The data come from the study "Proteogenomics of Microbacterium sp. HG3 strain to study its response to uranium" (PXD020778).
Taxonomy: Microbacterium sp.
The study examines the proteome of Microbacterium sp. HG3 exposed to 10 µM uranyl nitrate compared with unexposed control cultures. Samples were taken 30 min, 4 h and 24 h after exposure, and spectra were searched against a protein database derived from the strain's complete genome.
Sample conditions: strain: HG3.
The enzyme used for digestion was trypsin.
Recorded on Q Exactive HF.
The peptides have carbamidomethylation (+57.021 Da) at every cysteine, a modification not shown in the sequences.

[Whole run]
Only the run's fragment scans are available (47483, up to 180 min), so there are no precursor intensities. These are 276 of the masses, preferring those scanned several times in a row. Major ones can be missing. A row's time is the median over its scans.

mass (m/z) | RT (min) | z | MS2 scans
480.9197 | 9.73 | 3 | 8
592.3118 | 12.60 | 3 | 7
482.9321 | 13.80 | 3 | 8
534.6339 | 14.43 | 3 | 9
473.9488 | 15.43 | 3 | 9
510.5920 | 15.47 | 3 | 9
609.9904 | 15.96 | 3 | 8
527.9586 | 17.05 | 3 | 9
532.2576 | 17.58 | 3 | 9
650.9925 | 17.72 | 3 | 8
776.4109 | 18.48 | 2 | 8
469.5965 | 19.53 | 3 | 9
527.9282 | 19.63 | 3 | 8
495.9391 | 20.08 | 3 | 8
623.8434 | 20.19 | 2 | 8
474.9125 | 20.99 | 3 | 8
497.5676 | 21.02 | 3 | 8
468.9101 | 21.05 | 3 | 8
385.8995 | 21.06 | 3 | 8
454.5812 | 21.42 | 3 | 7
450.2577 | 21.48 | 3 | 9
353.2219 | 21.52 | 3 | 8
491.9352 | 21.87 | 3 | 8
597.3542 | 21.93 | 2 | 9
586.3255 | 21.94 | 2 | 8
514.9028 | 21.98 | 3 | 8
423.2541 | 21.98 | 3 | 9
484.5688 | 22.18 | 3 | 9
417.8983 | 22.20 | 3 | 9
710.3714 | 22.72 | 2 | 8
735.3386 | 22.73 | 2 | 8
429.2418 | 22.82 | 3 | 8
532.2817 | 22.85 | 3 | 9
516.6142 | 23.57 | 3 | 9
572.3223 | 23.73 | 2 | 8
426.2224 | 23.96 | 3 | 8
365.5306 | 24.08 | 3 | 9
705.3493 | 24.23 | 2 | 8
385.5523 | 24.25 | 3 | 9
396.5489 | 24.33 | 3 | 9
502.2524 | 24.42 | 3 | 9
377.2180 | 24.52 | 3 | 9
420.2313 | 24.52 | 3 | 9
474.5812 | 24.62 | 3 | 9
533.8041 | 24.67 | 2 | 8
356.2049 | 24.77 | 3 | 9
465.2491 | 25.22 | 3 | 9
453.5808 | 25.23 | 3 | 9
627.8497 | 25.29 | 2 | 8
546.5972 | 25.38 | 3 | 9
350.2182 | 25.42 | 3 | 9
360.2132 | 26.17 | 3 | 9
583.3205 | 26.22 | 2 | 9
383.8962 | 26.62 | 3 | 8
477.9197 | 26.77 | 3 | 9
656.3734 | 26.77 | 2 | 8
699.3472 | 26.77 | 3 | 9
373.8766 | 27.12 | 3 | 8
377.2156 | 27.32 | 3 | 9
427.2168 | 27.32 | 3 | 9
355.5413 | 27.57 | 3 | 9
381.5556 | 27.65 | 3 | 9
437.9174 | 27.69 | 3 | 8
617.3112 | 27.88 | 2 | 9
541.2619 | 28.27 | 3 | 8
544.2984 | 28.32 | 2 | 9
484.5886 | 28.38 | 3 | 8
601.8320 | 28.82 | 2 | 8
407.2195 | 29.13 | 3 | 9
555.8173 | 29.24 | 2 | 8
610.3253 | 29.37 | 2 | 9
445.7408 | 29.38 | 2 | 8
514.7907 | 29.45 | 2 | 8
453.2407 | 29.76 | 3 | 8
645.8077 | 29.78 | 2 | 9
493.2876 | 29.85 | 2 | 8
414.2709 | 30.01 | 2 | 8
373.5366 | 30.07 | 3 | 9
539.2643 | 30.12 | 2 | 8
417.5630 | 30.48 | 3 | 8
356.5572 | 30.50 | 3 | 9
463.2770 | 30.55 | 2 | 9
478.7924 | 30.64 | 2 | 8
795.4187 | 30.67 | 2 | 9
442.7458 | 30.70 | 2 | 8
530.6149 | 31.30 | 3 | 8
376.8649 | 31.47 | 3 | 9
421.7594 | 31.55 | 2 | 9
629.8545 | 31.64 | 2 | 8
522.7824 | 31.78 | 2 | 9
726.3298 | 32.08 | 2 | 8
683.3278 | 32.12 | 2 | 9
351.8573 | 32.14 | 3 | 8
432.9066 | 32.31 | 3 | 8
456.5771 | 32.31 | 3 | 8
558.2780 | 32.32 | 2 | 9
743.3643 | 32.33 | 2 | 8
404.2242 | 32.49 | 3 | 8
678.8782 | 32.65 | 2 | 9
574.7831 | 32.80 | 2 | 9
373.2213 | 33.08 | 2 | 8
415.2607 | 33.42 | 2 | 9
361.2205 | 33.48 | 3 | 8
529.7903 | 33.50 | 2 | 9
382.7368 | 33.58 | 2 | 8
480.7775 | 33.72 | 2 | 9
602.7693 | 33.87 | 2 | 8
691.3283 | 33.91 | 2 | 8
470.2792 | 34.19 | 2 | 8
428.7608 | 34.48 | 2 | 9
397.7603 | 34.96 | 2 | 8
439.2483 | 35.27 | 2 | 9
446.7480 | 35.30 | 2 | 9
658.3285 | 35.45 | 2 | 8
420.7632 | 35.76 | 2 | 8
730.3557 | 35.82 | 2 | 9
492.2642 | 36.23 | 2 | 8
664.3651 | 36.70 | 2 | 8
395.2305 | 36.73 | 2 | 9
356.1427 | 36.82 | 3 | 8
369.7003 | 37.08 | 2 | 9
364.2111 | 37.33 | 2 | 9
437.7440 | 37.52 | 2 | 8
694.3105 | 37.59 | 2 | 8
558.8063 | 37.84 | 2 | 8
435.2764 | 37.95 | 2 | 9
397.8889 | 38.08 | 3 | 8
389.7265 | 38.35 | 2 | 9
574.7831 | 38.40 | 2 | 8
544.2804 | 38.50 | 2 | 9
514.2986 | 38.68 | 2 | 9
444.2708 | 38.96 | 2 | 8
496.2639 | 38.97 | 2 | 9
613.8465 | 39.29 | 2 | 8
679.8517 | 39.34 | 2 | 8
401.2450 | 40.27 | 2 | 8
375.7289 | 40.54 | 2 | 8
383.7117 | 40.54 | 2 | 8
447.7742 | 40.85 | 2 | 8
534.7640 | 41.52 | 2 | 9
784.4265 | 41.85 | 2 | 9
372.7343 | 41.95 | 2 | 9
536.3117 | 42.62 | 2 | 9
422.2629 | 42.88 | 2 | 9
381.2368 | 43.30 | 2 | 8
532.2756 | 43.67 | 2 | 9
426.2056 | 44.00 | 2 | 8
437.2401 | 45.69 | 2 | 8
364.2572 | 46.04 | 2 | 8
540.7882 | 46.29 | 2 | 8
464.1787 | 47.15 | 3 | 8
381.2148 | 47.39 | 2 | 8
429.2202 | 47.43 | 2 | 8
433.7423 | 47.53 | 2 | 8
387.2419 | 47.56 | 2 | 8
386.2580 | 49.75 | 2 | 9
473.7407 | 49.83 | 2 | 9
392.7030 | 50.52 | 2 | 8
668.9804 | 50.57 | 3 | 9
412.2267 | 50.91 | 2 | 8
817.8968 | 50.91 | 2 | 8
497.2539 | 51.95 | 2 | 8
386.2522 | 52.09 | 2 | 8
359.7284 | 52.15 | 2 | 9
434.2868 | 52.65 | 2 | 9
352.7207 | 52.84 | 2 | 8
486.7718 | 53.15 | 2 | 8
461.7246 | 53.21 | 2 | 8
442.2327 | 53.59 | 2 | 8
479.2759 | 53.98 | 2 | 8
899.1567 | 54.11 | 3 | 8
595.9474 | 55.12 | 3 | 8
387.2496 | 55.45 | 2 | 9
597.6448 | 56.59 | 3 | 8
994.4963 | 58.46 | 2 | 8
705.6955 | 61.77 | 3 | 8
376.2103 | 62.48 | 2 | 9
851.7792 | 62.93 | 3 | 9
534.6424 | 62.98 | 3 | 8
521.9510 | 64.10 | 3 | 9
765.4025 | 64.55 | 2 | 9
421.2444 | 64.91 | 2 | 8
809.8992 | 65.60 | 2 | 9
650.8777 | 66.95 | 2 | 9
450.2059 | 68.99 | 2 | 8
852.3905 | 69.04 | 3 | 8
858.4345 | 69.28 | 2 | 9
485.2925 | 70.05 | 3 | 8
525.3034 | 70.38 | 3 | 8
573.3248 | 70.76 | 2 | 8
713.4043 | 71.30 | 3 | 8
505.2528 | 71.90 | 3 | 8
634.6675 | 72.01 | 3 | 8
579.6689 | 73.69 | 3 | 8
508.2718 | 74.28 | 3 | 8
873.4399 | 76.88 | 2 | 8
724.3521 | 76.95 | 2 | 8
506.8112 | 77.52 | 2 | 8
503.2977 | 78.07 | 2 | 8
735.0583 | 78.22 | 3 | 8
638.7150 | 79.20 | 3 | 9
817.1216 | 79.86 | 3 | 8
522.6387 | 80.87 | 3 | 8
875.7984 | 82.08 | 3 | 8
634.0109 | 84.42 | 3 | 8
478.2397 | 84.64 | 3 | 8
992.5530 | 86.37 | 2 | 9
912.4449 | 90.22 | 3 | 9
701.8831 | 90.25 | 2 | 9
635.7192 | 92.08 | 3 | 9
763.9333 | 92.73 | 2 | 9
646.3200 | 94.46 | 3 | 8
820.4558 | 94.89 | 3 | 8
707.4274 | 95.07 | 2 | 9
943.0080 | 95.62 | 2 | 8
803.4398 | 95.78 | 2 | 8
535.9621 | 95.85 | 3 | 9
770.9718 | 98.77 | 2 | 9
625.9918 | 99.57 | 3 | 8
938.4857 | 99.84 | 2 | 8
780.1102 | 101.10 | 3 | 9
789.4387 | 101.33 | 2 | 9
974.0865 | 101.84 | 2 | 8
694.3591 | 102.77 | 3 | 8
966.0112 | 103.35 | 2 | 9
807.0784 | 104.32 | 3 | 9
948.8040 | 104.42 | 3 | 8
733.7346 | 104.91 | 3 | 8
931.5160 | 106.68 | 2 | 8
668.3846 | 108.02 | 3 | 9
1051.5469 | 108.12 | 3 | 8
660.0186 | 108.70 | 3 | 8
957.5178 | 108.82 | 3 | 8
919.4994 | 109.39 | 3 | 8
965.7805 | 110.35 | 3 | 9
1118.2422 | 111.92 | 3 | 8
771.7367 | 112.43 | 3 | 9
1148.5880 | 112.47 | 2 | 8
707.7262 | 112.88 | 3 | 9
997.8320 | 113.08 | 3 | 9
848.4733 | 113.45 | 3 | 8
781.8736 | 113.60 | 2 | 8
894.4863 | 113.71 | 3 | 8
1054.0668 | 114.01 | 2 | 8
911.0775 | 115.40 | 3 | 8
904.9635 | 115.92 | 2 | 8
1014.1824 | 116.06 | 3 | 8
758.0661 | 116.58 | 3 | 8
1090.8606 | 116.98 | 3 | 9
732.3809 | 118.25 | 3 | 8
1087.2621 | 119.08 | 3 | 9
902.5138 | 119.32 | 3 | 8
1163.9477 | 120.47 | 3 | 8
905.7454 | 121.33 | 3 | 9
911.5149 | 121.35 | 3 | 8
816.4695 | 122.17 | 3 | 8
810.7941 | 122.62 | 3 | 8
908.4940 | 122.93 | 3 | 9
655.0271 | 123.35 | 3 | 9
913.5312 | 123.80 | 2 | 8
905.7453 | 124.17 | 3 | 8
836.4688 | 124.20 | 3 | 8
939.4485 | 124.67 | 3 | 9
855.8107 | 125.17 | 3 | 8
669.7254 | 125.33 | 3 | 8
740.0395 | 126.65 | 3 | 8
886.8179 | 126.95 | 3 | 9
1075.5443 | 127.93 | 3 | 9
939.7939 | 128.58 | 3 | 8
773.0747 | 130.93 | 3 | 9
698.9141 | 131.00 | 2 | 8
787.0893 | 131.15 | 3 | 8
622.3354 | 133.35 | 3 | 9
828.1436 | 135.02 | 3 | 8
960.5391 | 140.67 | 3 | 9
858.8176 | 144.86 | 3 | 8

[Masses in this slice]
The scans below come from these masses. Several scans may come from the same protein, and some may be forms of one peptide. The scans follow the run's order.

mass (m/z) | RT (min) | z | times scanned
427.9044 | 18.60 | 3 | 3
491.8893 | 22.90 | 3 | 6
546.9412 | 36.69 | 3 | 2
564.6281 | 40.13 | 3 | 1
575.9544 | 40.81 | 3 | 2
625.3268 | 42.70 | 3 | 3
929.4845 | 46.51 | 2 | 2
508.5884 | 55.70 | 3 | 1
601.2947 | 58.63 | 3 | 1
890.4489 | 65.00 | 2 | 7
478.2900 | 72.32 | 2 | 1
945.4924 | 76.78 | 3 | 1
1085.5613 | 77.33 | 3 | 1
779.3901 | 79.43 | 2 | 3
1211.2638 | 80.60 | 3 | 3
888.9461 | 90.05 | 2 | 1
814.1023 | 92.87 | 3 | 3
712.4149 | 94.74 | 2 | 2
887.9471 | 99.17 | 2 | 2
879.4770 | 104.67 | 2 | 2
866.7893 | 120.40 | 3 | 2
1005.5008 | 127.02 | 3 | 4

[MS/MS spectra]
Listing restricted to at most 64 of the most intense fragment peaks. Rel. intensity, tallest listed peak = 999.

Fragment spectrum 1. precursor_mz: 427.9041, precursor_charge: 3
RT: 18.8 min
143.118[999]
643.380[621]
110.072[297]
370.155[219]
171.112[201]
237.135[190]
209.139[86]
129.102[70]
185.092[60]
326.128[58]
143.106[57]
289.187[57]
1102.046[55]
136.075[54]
Leading candidate: AVMTHVPGTVAAK
Confidence in the match: 90%
Other possibilities: nothing close
Assigned peaks:
110.072 immonium H
129.102 y1-H2O
143.118 a2
171.112 b2
209.139 int(HV-CO)
237.135 int(HV)
289.187 y3
370.155 int(MTH)
643.380 y7

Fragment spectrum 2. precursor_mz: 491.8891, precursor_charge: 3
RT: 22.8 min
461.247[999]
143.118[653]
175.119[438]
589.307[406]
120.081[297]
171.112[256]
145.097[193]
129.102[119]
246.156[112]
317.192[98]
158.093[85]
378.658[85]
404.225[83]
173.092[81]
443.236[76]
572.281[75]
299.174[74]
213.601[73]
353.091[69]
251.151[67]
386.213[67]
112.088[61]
Leading candidate: unknown

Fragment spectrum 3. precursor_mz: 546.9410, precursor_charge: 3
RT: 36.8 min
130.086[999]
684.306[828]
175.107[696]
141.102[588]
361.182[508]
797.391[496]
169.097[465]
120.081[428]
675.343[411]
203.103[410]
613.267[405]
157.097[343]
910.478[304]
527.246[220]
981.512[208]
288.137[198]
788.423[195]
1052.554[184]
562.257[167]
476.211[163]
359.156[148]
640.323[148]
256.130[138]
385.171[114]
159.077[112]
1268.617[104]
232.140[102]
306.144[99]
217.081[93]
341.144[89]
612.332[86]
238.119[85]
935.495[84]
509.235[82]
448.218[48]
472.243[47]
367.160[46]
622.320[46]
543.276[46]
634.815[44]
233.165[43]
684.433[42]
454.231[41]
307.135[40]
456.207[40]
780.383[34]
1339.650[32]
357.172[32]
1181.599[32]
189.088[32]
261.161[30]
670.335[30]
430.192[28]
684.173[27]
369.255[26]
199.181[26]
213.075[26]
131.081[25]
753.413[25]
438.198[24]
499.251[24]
Leading candidate: TTPASEAALIAHDERG
Confidence in the match: 99%
Other possibilities: nothing close
Assigned peaks:
131.081 int(AS-CO)
141.102 int(PA-CO)
159.077 int(AS)
169.097 int(PA)
175.107 a2
189.088 int(SE-CO)
203.103 b2
217.081 int(SE)
232.140 y2
238.119 int(PAS-H2O)
256.130 int(PAS)
307.135 y5 2+
359.156 int(ASEA)
361.182 y3
385.171 int(PASE)
456.207 int(PASEA)
476.211 y4
527.246 int(PASEAA)
613.267 y5
634.815 y12 2+
670.335 y13 2+
684.306 y6
797.391 y7
910.478 y8
981.512 y9
1052.554 y10
1181.599 y11
1268.617 y12
1339.650 y13

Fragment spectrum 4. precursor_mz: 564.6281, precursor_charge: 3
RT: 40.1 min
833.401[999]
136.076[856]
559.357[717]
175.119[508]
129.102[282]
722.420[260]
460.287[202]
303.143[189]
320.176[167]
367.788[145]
Leading candidate: YRPAVMDHYVTLAR
Confidence in the match: 90%
Other possibilities: nothing close
Assigned peaks:
136.076 immonium Y
175.119 y1
303.143 b2-NH3
320.176 b2
460.287 y4
559.357 y5
722.420 y6
833.401 b7

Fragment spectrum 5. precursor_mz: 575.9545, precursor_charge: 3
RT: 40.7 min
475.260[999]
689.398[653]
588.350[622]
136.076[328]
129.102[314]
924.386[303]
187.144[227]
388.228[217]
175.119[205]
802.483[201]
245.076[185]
Leading candidate: M[Oxidation]KFEQDELTISGGVR
Confidence in the match: 90%
Other possibilities: nothing close
Assigned peaks:
175.119 y1
245.076 int(DE)
388.228 y4
475.260 y5
588.350 y6
689.398 y7
802.483 y8
924.386 b7

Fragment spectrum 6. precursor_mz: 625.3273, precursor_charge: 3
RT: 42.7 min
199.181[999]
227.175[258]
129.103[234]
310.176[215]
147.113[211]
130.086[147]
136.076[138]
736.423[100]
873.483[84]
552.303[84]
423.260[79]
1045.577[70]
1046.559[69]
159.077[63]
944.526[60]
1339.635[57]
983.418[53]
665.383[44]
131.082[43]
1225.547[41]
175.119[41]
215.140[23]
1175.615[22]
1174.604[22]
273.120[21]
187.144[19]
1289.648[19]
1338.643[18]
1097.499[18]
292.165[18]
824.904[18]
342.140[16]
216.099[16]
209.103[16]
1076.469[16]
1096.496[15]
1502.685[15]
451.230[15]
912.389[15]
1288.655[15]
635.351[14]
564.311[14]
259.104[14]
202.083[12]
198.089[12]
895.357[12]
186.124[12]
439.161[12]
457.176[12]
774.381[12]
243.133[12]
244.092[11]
Leading candidate: IITGGGSNETAHAIELYK
Confidence in the match: 99%
Other possibilities: nothing close
Assigned peaks:
129.103 y1-H2O
130.086 y1-NH3
131.082 int(TG-CO)
136.076 immonium Y
147.113 y1
159.077 int(TG)
187.144 int(IT-CO)
198.089 int(TGG-H2O)
199.181 a2
202.083 int(SN)
209.103 int(AH)
215.140 int(IT)
216.099 int(TGG)
227.175 b2
243.133 int(IE)
244.092 int(NE)
259.104 int(GSN)
273.120 int(TGGG)
292.165 y2-H2O
310.176 y2
423.260 y3
451.230 int(HAIE)
552.303 y4
665.383 y5
736.423 y6
873.483 y7
944.526 y8
1045.577 y9
1174.604 y10
1175.615 y10 iso1
1288.655 y11
1289.648 y11 iso1

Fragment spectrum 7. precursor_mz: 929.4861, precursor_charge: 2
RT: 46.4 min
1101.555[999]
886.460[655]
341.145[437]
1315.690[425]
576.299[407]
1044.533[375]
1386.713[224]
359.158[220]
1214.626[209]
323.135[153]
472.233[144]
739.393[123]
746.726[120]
Leading candidate: ETQIATLGGTPNVAEQTK
Confidence in the match: 90%
Other possibilities: nothing close
Assigned peaks:
341.145 b3-H2O
359.158 b3
472.233 b4
576.299 y5
739.393 b7-H2O
886.460 y8
1044.533 y10
1101.555 y11
1214.626 y12
1315.690 y13
1386.713 y14

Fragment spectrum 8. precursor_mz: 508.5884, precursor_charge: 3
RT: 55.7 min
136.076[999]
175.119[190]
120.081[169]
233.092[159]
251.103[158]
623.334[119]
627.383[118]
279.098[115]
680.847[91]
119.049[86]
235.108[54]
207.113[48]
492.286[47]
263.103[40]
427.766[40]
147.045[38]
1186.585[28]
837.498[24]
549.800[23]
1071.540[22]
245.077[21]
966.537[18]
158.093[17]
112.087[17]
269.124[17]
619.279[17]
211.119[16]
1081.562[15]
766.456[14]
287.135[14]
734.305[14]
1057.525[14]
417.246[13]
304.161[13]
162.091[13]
Leading candidate: YDFDEARPILER
Confidence in the match: 99%
Other possibilities: nothing close
Assigned peaks:
112.087 immonium R-NH3
120.081 immonium F
136.076 immonium Y
158.093 y1-NH3
175.119 y1
235.108 int(DF-CO)
245.077 int(DE)
251.103 a2
263.103 int(DF)
279.098 b2
287.135 y2-NH3
304.161 y2
417.246 y3
427.766 y7 2+
492.286 y8 2+
549.800 y9 2+
623.334 y10 2+
627.383 y5
680.847 y11 2+
766.456 y6-NH3
837.498 y7-NH3
966.537 y8-NH3
1081.562 y9-NH3

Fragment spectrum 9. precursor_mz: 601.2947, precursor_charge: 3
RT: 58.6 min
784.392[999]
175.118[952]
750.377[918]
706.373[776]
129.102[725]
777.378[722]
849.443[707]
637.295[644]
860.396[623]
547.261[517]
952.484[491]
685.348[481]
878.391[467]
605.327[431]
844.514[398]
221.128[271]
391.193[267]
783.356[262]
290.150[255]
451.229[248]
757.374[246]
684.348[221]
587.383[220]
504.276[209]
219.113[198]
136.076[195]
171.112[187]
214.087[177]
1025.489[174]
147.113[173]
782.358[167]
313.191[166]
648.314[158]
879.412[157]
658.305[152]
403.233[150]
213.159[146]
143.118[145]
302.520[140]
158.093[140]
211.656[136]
Leading candidate: RAGFDTETFATTLSER
Confidence in the match: 99%
Other possibilities: nothing close
Assigned peaks:
158.093 y1-NH3
175.118 y1
391.193 y3
504.276 y4
547.261 b5
605.327 y5
648.314 b6
706.373 y6
860.396 b8-H2O
878.391 b8

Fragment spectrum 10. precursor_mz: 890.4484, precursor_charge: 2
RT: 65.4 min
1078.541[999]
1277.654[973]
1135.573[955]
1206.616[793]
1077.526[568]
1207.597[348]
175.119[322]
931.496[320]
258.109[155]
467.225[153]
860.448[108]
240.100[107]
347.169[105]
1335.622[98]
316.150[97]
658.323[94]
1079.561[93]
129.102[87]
Leading candidate: AGSTSVAAGFAQSDELIR
Confidence in the match: 90%
Other possibilities: nothing close
Assigned peaks:
175.119 y1
347.169 int(FAQ)
860.448 y7
931.496 y8
1078.541 y9
1135.573 y10
1206.616 y11
1277.654 y12

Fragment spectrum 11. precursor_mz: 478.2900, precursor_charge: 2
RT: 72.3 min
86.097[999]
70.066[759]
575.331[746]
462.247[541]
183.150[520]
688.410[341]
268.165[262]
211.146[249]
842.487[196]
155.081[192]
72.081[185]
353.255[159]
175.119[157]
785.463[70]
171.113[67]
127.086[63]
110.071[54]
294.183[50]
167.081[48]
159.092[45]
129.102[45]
Leading candidate: LGPLLWTR
Confidence in the match: 99%
Other possibilities: nothing close
Assigned peaks:
70.066 immonium P
86.097 immonium L/I
127.086 int(GP-CO)
155.081 int(GP)
159.092 immonium W
171.113 b2
175.119 y1
183.150 int(PL-CO)
211.146 int(PL)
268.165 b3
462.247 y3
575.331 y4
688.410 y5
785.463 y6
842.487 y7

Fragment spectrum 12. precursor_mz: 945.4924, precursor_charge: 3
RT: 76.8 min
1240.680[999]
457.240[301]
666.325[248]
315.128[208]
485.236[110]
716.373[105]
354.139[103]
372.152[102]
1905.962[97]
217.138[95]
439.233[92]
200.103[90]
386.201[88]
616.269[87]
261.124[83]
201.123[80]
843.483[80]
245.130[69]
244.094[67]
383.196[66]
Leading candidate: AGADGIMIVTPYYNKPTQAGILTHFR
Confidence in the match: 90%
Other possibilities: nothing close
Assigned peaks:
200.103 b3
201.123 int(VT)
217.138 int(IM-CO)
244.094 int(GAD)
245.130 int(IM)
261.124 int(PY)
315.128 b4
354.139 b5-H2O
372.152 b5
457.240 a6
485.236 b6
616.269 b7
666.325 int(PYYNK)
843.483 y7
1240.680 y11

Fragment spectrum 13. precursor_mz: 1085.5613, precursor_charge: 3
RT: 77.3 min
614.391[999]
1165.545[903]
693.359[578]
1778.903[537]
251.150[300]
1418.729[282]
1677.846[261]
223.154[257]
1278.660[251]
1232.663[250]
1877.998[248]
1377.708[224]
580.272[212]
Leading candidate: HIDDVITAGADGIVVTGTTGETSTLTDPEKLK
Confidence in the match: 90%
Other possibilities: nothing close
Assigned peaks:
223.154 a2
251.150 b2
580.272 b5
614.391 y5
693.359 b6
1165.545 b12
1232.663 y11
1377.708 b14
1418.729 y13
1677.846 y16
1778.903 y17
1877.998 y18

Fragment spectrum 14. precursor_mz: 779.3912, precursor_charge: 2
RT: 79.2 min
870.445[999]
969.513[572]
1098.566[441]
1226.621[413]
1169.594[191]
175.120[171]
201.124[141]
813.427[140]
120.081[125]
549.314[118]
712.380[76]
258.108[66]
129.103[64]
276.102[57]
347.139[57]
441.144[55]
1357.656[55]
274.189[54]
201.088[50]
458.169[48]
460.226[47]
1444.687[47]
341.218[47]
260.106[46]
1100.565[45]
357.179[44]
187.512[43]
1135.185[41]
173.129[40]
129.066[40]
Leading candidate: LSMGAEVGTYFQVR
Confidence in the match: 99%
Other possibilities: nothing close
Assigned peaks:
120.081 immonium F
129.066 int(GA)
173.129 a2
175.120 y1
201.088 int(AE)
201.124 b2
258.108 int(GAE)
260.106 int(MGA)
274.189 y2
276.102 int(SMG)
347.139 int(SMGA)
357.179 int(GAEV)
460.226 b5
549.314 y4
712.380 y5
813.427 y6
870.445 y7
969.513 y8
1098.566 y9
1169.594 y10
1226.621 y11
1357.656 y12
1444.687 y13

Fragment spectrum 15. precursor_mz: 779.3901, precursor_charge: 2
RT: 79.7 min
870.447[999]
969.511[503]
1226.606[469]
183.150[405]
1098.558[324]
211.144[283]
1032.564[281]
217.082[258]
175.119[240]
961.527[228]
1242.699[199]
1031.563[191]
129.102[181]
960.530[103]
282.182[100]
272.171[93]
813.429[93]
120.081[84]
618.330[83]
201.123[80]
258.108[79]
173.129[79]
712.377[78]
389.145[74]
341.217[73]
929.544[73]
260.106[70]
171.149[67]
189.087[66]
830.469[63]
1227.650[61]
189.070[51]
Same precursor as scan 14 and at about the same time. Recurring here: scan 14's b2, y1, y5, y6, y7, y8, y9 and y11.
Leading candidate: LSMGAEVGTYFQVR
Confidence in the match: 99%
Other possibilities: nothing close
Assigned peaks:
120.081 immonium F
173.129 a2
175.119 y1
189.070 int(MG)
201.123 b2
258.108 int(GAE)
260.106 int(MGA)
712.377 y5
813.429 y6
870.447 y7
969.511 y8
1098.558 y9
1226.606 y11

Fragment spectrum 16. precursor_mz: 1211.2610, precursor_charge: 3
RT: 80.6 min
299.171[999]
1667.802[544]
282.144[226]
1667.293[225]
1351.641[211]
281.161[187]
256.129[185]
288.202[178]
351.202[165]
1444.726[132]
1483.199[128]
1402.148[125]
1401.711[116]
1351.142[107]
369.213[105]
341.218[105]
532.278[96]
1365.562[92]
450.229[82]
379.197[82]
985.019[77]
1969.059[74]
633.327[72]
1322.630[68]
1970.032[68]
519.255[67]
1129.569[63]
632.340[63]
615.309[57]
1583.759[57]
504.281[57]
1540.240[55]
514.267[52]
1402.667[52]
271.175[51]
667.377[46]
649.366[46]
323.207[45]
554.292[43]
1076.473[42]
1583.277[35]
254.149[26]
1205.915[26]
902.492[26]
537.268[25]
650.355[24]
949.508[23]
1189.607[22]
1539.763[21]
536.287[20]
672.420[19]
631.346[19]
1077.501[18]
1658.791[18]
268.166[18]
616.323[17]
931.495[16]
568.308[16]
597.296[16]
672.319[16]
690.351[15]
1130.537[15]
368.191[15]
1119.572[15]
Leading candidate: QAVPASIYTGPSSDSSDAPSRIPSAASETEALAELR
Confidence in the match: 90%
Other possibilities: nothing close
Assigned peaks:
256.129 int(PAS)
268.166 int(AVP)
271.175 a3
281.161 b3-H2O
282.144 b3-NH3
288.202 y2
299.171 b3
369.213 int(PASI)
379.197 b4-NH3
450.229 b5-NH3
532.278 int(PASIY)
536.287 b6-H2O
537.268 b6-NH3
554.292 b6
633.327 int(PASIYT)
649.366 b7-H2O
650.355 b7-NH3
667.377 b7
902.492 y8
931.495 b9
949.508 y18 2+
985.019 y19 2+
1129.569 y22 2+
1189.607 y11
1322.630 y26 2+
1351.142 y27 2+
1351.641 y27 2+ iso1
1444.726 y14
1483.199 y29 2+
1539.763 y30 2+
1583.277 y31 2+
1658.791 y33-NH3 2+
1667.293 y33 2+
1667.802 y33 2+ iso1
1969.059 y19

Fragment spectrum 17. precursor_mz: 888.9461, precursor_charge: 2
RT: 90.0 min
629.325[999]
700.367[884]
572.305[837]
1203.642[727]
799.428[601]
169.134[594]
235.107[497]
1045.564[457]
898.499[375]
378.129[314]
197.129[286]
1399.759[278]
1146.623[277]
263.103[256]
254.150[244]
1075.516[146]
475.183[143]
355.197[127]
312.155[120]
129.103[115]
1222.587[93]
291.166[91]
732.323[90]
Leading candidate: DFDPVGTFVVAGPPSSGK
Confidence in the match: 99%
Other possibilities: nothing close
Assigned peaks:
129.103 y1-H2O
169.134 int(PV-CO)
197.129 int(PV)
235.107 a2
254.150 int(PVG)
263.103 b2
291.166 y3
312.155 int(DPV)
355.197 int(PVGT)
378.129 b3
475.183 b4
572.305 y6
629.325 y7
700.367 y8
732.323 b7
799.428 y9
898.499 y10
1045.564 y11
1146.623 y12
1203.642 y13
1399.759 y15

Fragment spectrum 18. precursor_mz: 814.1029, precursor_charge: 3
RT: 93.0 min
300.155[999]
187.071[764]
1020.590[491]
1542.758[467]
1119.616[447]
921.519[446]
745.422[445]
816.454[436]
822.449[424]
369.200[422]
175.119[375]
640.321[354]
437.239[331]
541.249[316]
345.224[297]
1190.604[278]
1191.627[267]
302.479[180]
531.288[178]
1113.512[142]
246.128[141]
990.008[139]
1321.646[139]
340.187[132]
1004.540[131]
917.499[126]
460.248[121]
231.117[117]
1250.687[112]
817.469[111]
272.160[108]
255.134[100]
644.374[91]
Leading candidate: RPAAPLTDVVVMADSTATIADVAR
Confidence in the match: 99%
Other possibilities: nothing close
Assigned peaks:
175.119 y1
187.071 int(AD)
231.117 int(VM)
300.155 int(IAD)
345.224 y3
460.248 y4
531.288 y5
644.374 y6
745.422 y7
816.454 y8
822.449 b8
917.499 y9
921.519 b9
1004.540 y10
1020.590 b10
1190.604 y12
1250.687 b12
1321.646 y13

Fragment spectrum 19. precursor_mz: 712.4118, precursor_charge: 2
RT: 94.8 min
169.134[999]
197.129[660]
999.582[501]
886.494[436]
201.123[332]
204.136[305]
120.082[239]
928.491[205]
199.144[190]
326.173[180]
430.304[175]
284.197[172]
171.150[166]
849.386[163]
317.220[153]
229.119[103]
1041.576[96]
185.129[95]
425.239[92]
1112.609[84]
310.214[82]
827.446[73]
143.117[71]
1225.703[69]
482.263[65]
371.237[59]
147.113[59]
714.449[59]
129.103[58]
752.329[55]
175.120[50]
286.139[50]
Leading candidate: DLPVLGDGQVLLGK
Confidence in the match: 99%
Other possibilities: nothing close
Assigned peaks:
129.103 y1-H2O
147.113 y1
201.123 a2
204.136 y2
229.119 b2
284.197 int(LLG)
286.139 int(LGD)
310.214 int(LPV)
317.220 y3
326.173 b3
425.239 b4
430.304 y4
482.263 int(PVLGD)
714.449 y7
886.494 y9
999.582 y10

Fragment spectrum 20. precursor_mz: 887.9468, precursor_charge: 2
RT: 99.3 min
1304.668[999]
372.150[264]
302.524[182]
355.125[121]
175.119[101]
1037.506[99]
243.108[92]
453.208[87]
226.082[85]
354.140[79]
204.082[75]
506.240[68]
Leading candidate: QNEVPAVAVVFDEAMR
Confidence in the match: 90%
Other possibilities: nothing close
Assigned peaks:
175.119 y1
226.082 b2-NH3
243.108 b2
354.140 b3-H2O
355.125 b3-NH3
372.150 b3
453.208 b4-H2O
506.240 y4
1037.506 y9
1304.668 y12

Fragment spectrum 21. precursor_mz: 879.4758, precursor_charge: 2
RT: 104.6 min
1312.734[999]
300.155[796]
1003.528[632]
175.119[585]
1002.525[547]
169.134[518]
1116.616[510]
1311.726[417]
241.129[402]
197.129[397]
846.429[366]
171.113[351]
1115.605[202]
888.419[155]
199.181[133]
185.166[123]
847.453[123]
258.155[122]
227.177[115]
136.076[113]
Leading candidate: LGEFPVLGVAEDTLAAR
Confidence in the match: 45%
Other possibilities: IGEFPVLGVAEDTLAAR, 45%
Mass alone cannot separate the I and L versions.
Assigned peaks for the first candidate:
169.134 int(PV-CO)
171.113 b2
175.119 y1
197.129 int(PV)
300.155 b3
846.429 y8
1002.525 y10
1003.528 y10 iso1
1115.605 y11
1311.726 y13

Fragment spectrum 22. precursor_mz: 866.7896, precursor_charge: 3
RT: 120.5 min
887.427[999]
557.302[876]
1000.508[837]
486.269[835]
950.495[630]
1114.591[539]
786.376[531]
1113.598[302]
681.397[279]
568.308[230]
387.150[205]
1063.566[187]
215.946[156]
Leading candidate: AAEDATFPGQTAILVIITNDAPVDR
Confidence in the match: 90%
Other possibilities: nothing close
Assigned peaks:
387.150 b4
486.269 y4
557.302 y5
568.308 int(PGQTAI)
786.376 y7
887.427 y8
1000.508 y9
1113.598 y10

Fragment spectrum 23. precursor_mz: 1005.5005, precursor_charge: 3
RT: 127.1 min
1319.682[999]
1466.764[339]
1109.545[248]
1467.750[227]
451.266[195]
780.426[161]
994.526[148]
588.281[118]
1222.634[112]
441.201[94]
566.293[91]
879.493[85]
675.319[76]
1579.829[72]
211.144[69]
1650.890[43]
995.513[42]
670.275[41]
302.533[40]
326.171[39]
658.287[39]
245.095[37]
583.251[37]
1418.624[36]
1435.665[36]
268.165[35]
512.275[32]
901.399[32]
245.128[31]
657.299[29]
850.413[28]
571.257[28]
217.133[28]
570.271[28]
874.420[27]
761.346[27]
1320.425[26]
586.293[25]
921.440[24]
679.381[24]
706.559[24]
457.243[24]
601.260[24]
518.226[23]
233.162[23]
Leading candidate: ATIGNMSPEFGSTAAIFPIDDVTLDYLR
Confidence in the match: 99%
Other possibilities: nothing close
Assigned peaks:
211.144 int(PI)
217.133 int(FP-CO)
245.128 int(FP)
268.165 b3-H2O
326.171 int(PID)
441.201 int(PIDD)
451.266 y3
457.243 b5
518.226 int(PEFGS)
566.293 y4
570.271 b6-H2O
571.257 b6-NH3
588.281 b6
657.299 b7-H2O
658.287 b7-NH3
675.319 b7
679.381 y5
780.426 y6
879.493 y7
901.399 b9
994.526 y8
1109.545 y9
1222.634 y10
1319.682 y11
1418.624 b15-NH3
1435.665 b15
1466.764 y12
1579.829 y13
1650.890 y14

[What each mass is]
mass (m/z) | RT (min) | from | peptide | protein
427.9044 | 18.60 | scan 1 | AVMTHVPGTVAAK | dapA
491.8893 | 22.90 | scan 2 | no label | -
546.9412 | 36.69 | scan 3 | TTPASEAALIAHDERG | aroC
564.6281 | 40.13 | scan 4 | YRPAVMDHYVTLAR | -
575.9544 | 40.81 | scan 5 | M[Oxidation]KFEQDELTISGGVR | aroC
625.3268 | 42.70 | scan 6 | IITGGGSNETAHAIELYK | dapA
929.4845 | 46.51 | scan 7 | ETQIATLGGTPNVAEQTK | Cell division protein FtsK (A0A4Y4B7H6)
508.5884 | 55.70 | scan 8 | YDFDEARPILER | aroC
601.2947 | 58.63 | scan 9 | RAGFDTETFATTLSER | -
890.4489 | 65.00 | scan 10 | AGSTSVAAGFAQSDELIR | DNA starvation/stationary phase protection protein (A0ACD4B1F5)
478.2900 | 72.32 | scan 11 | LGPLLWTR | Cell division protein FtsK (A0A4Y4B7H6)
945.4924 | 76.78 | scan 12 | AGADGIMIVTPYYNKPTQAGILTHFR | dapA
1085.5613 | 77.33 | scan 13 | HIDDVITAGADGIVVTGTTGETSTLTDPEKLK | dapA
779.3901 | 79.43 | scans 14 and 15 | LSMGAEVGTYFQVR | -
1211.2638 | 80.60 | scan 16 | QAVPASIYTGPSSDSSDAPSRIPSAASETEALAELR | -
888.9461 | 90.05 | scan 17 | DFDPVGTFVVAGPPSSGK | Cell division protein FtsK (A0A4Y4B7H6)
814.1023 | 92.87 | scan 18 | RPAAPLTDVVVMADSTATIADVAR | Cell division protein FtsK (A0A4Y4B7H6)
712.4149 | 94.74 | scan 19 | DLPVLGDGQVLLGK | Cell division protein FtsK (A0A4Y4B7H6)
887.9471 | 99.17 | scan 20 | QNEVPAVAVVFDEAMR | Cell division protein FtsK (A0A4Y4B7H6)
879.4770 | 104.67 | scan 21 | LGEFPVLGVAEDTLAAR (I or L uncertain) | Cell division protein FtsK (A0A4Y4B7H6)
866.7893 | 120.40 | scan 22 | AAEDATFPGQTAILVIITNDAPVDR | Cell division protein FtsK (A0A4Y4B7H6)
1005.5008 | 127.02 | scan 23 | ATIGNMSPEFGSTAAIFPIDDVTLDYLR | -

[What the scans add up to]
- Scans 1, 6, 12 and 13: 4 peptides of 4-hydroxy-tetrahydrodipicolinate synthase (dapA, A0ACD4B237, Microbacterium maritypicum). These scans cover residues 33-64, 79-96, 101-126 and 246-258 of its 325 residues.
- Scans 3, 5 and 8: 3 peptides of Chorismate synthase (aroC, A0AAJ5VEA1, Microbacterium maritypicum). These scans cover residues 50-64, 123-134 and 394-409 of its 409 residues.
- Scans 7, 11, 17, 18, 19, 20, 21 and 22: 8 peptides of Cell division protein FtsK (MLI01_16240, A0A4Y4B7H6, Microbacterium maritypicum). These scans cover residues 9-32, 327-350, 526-550, 1003-1016, 1239-1256 and 1292-1326 of its 1499 residues.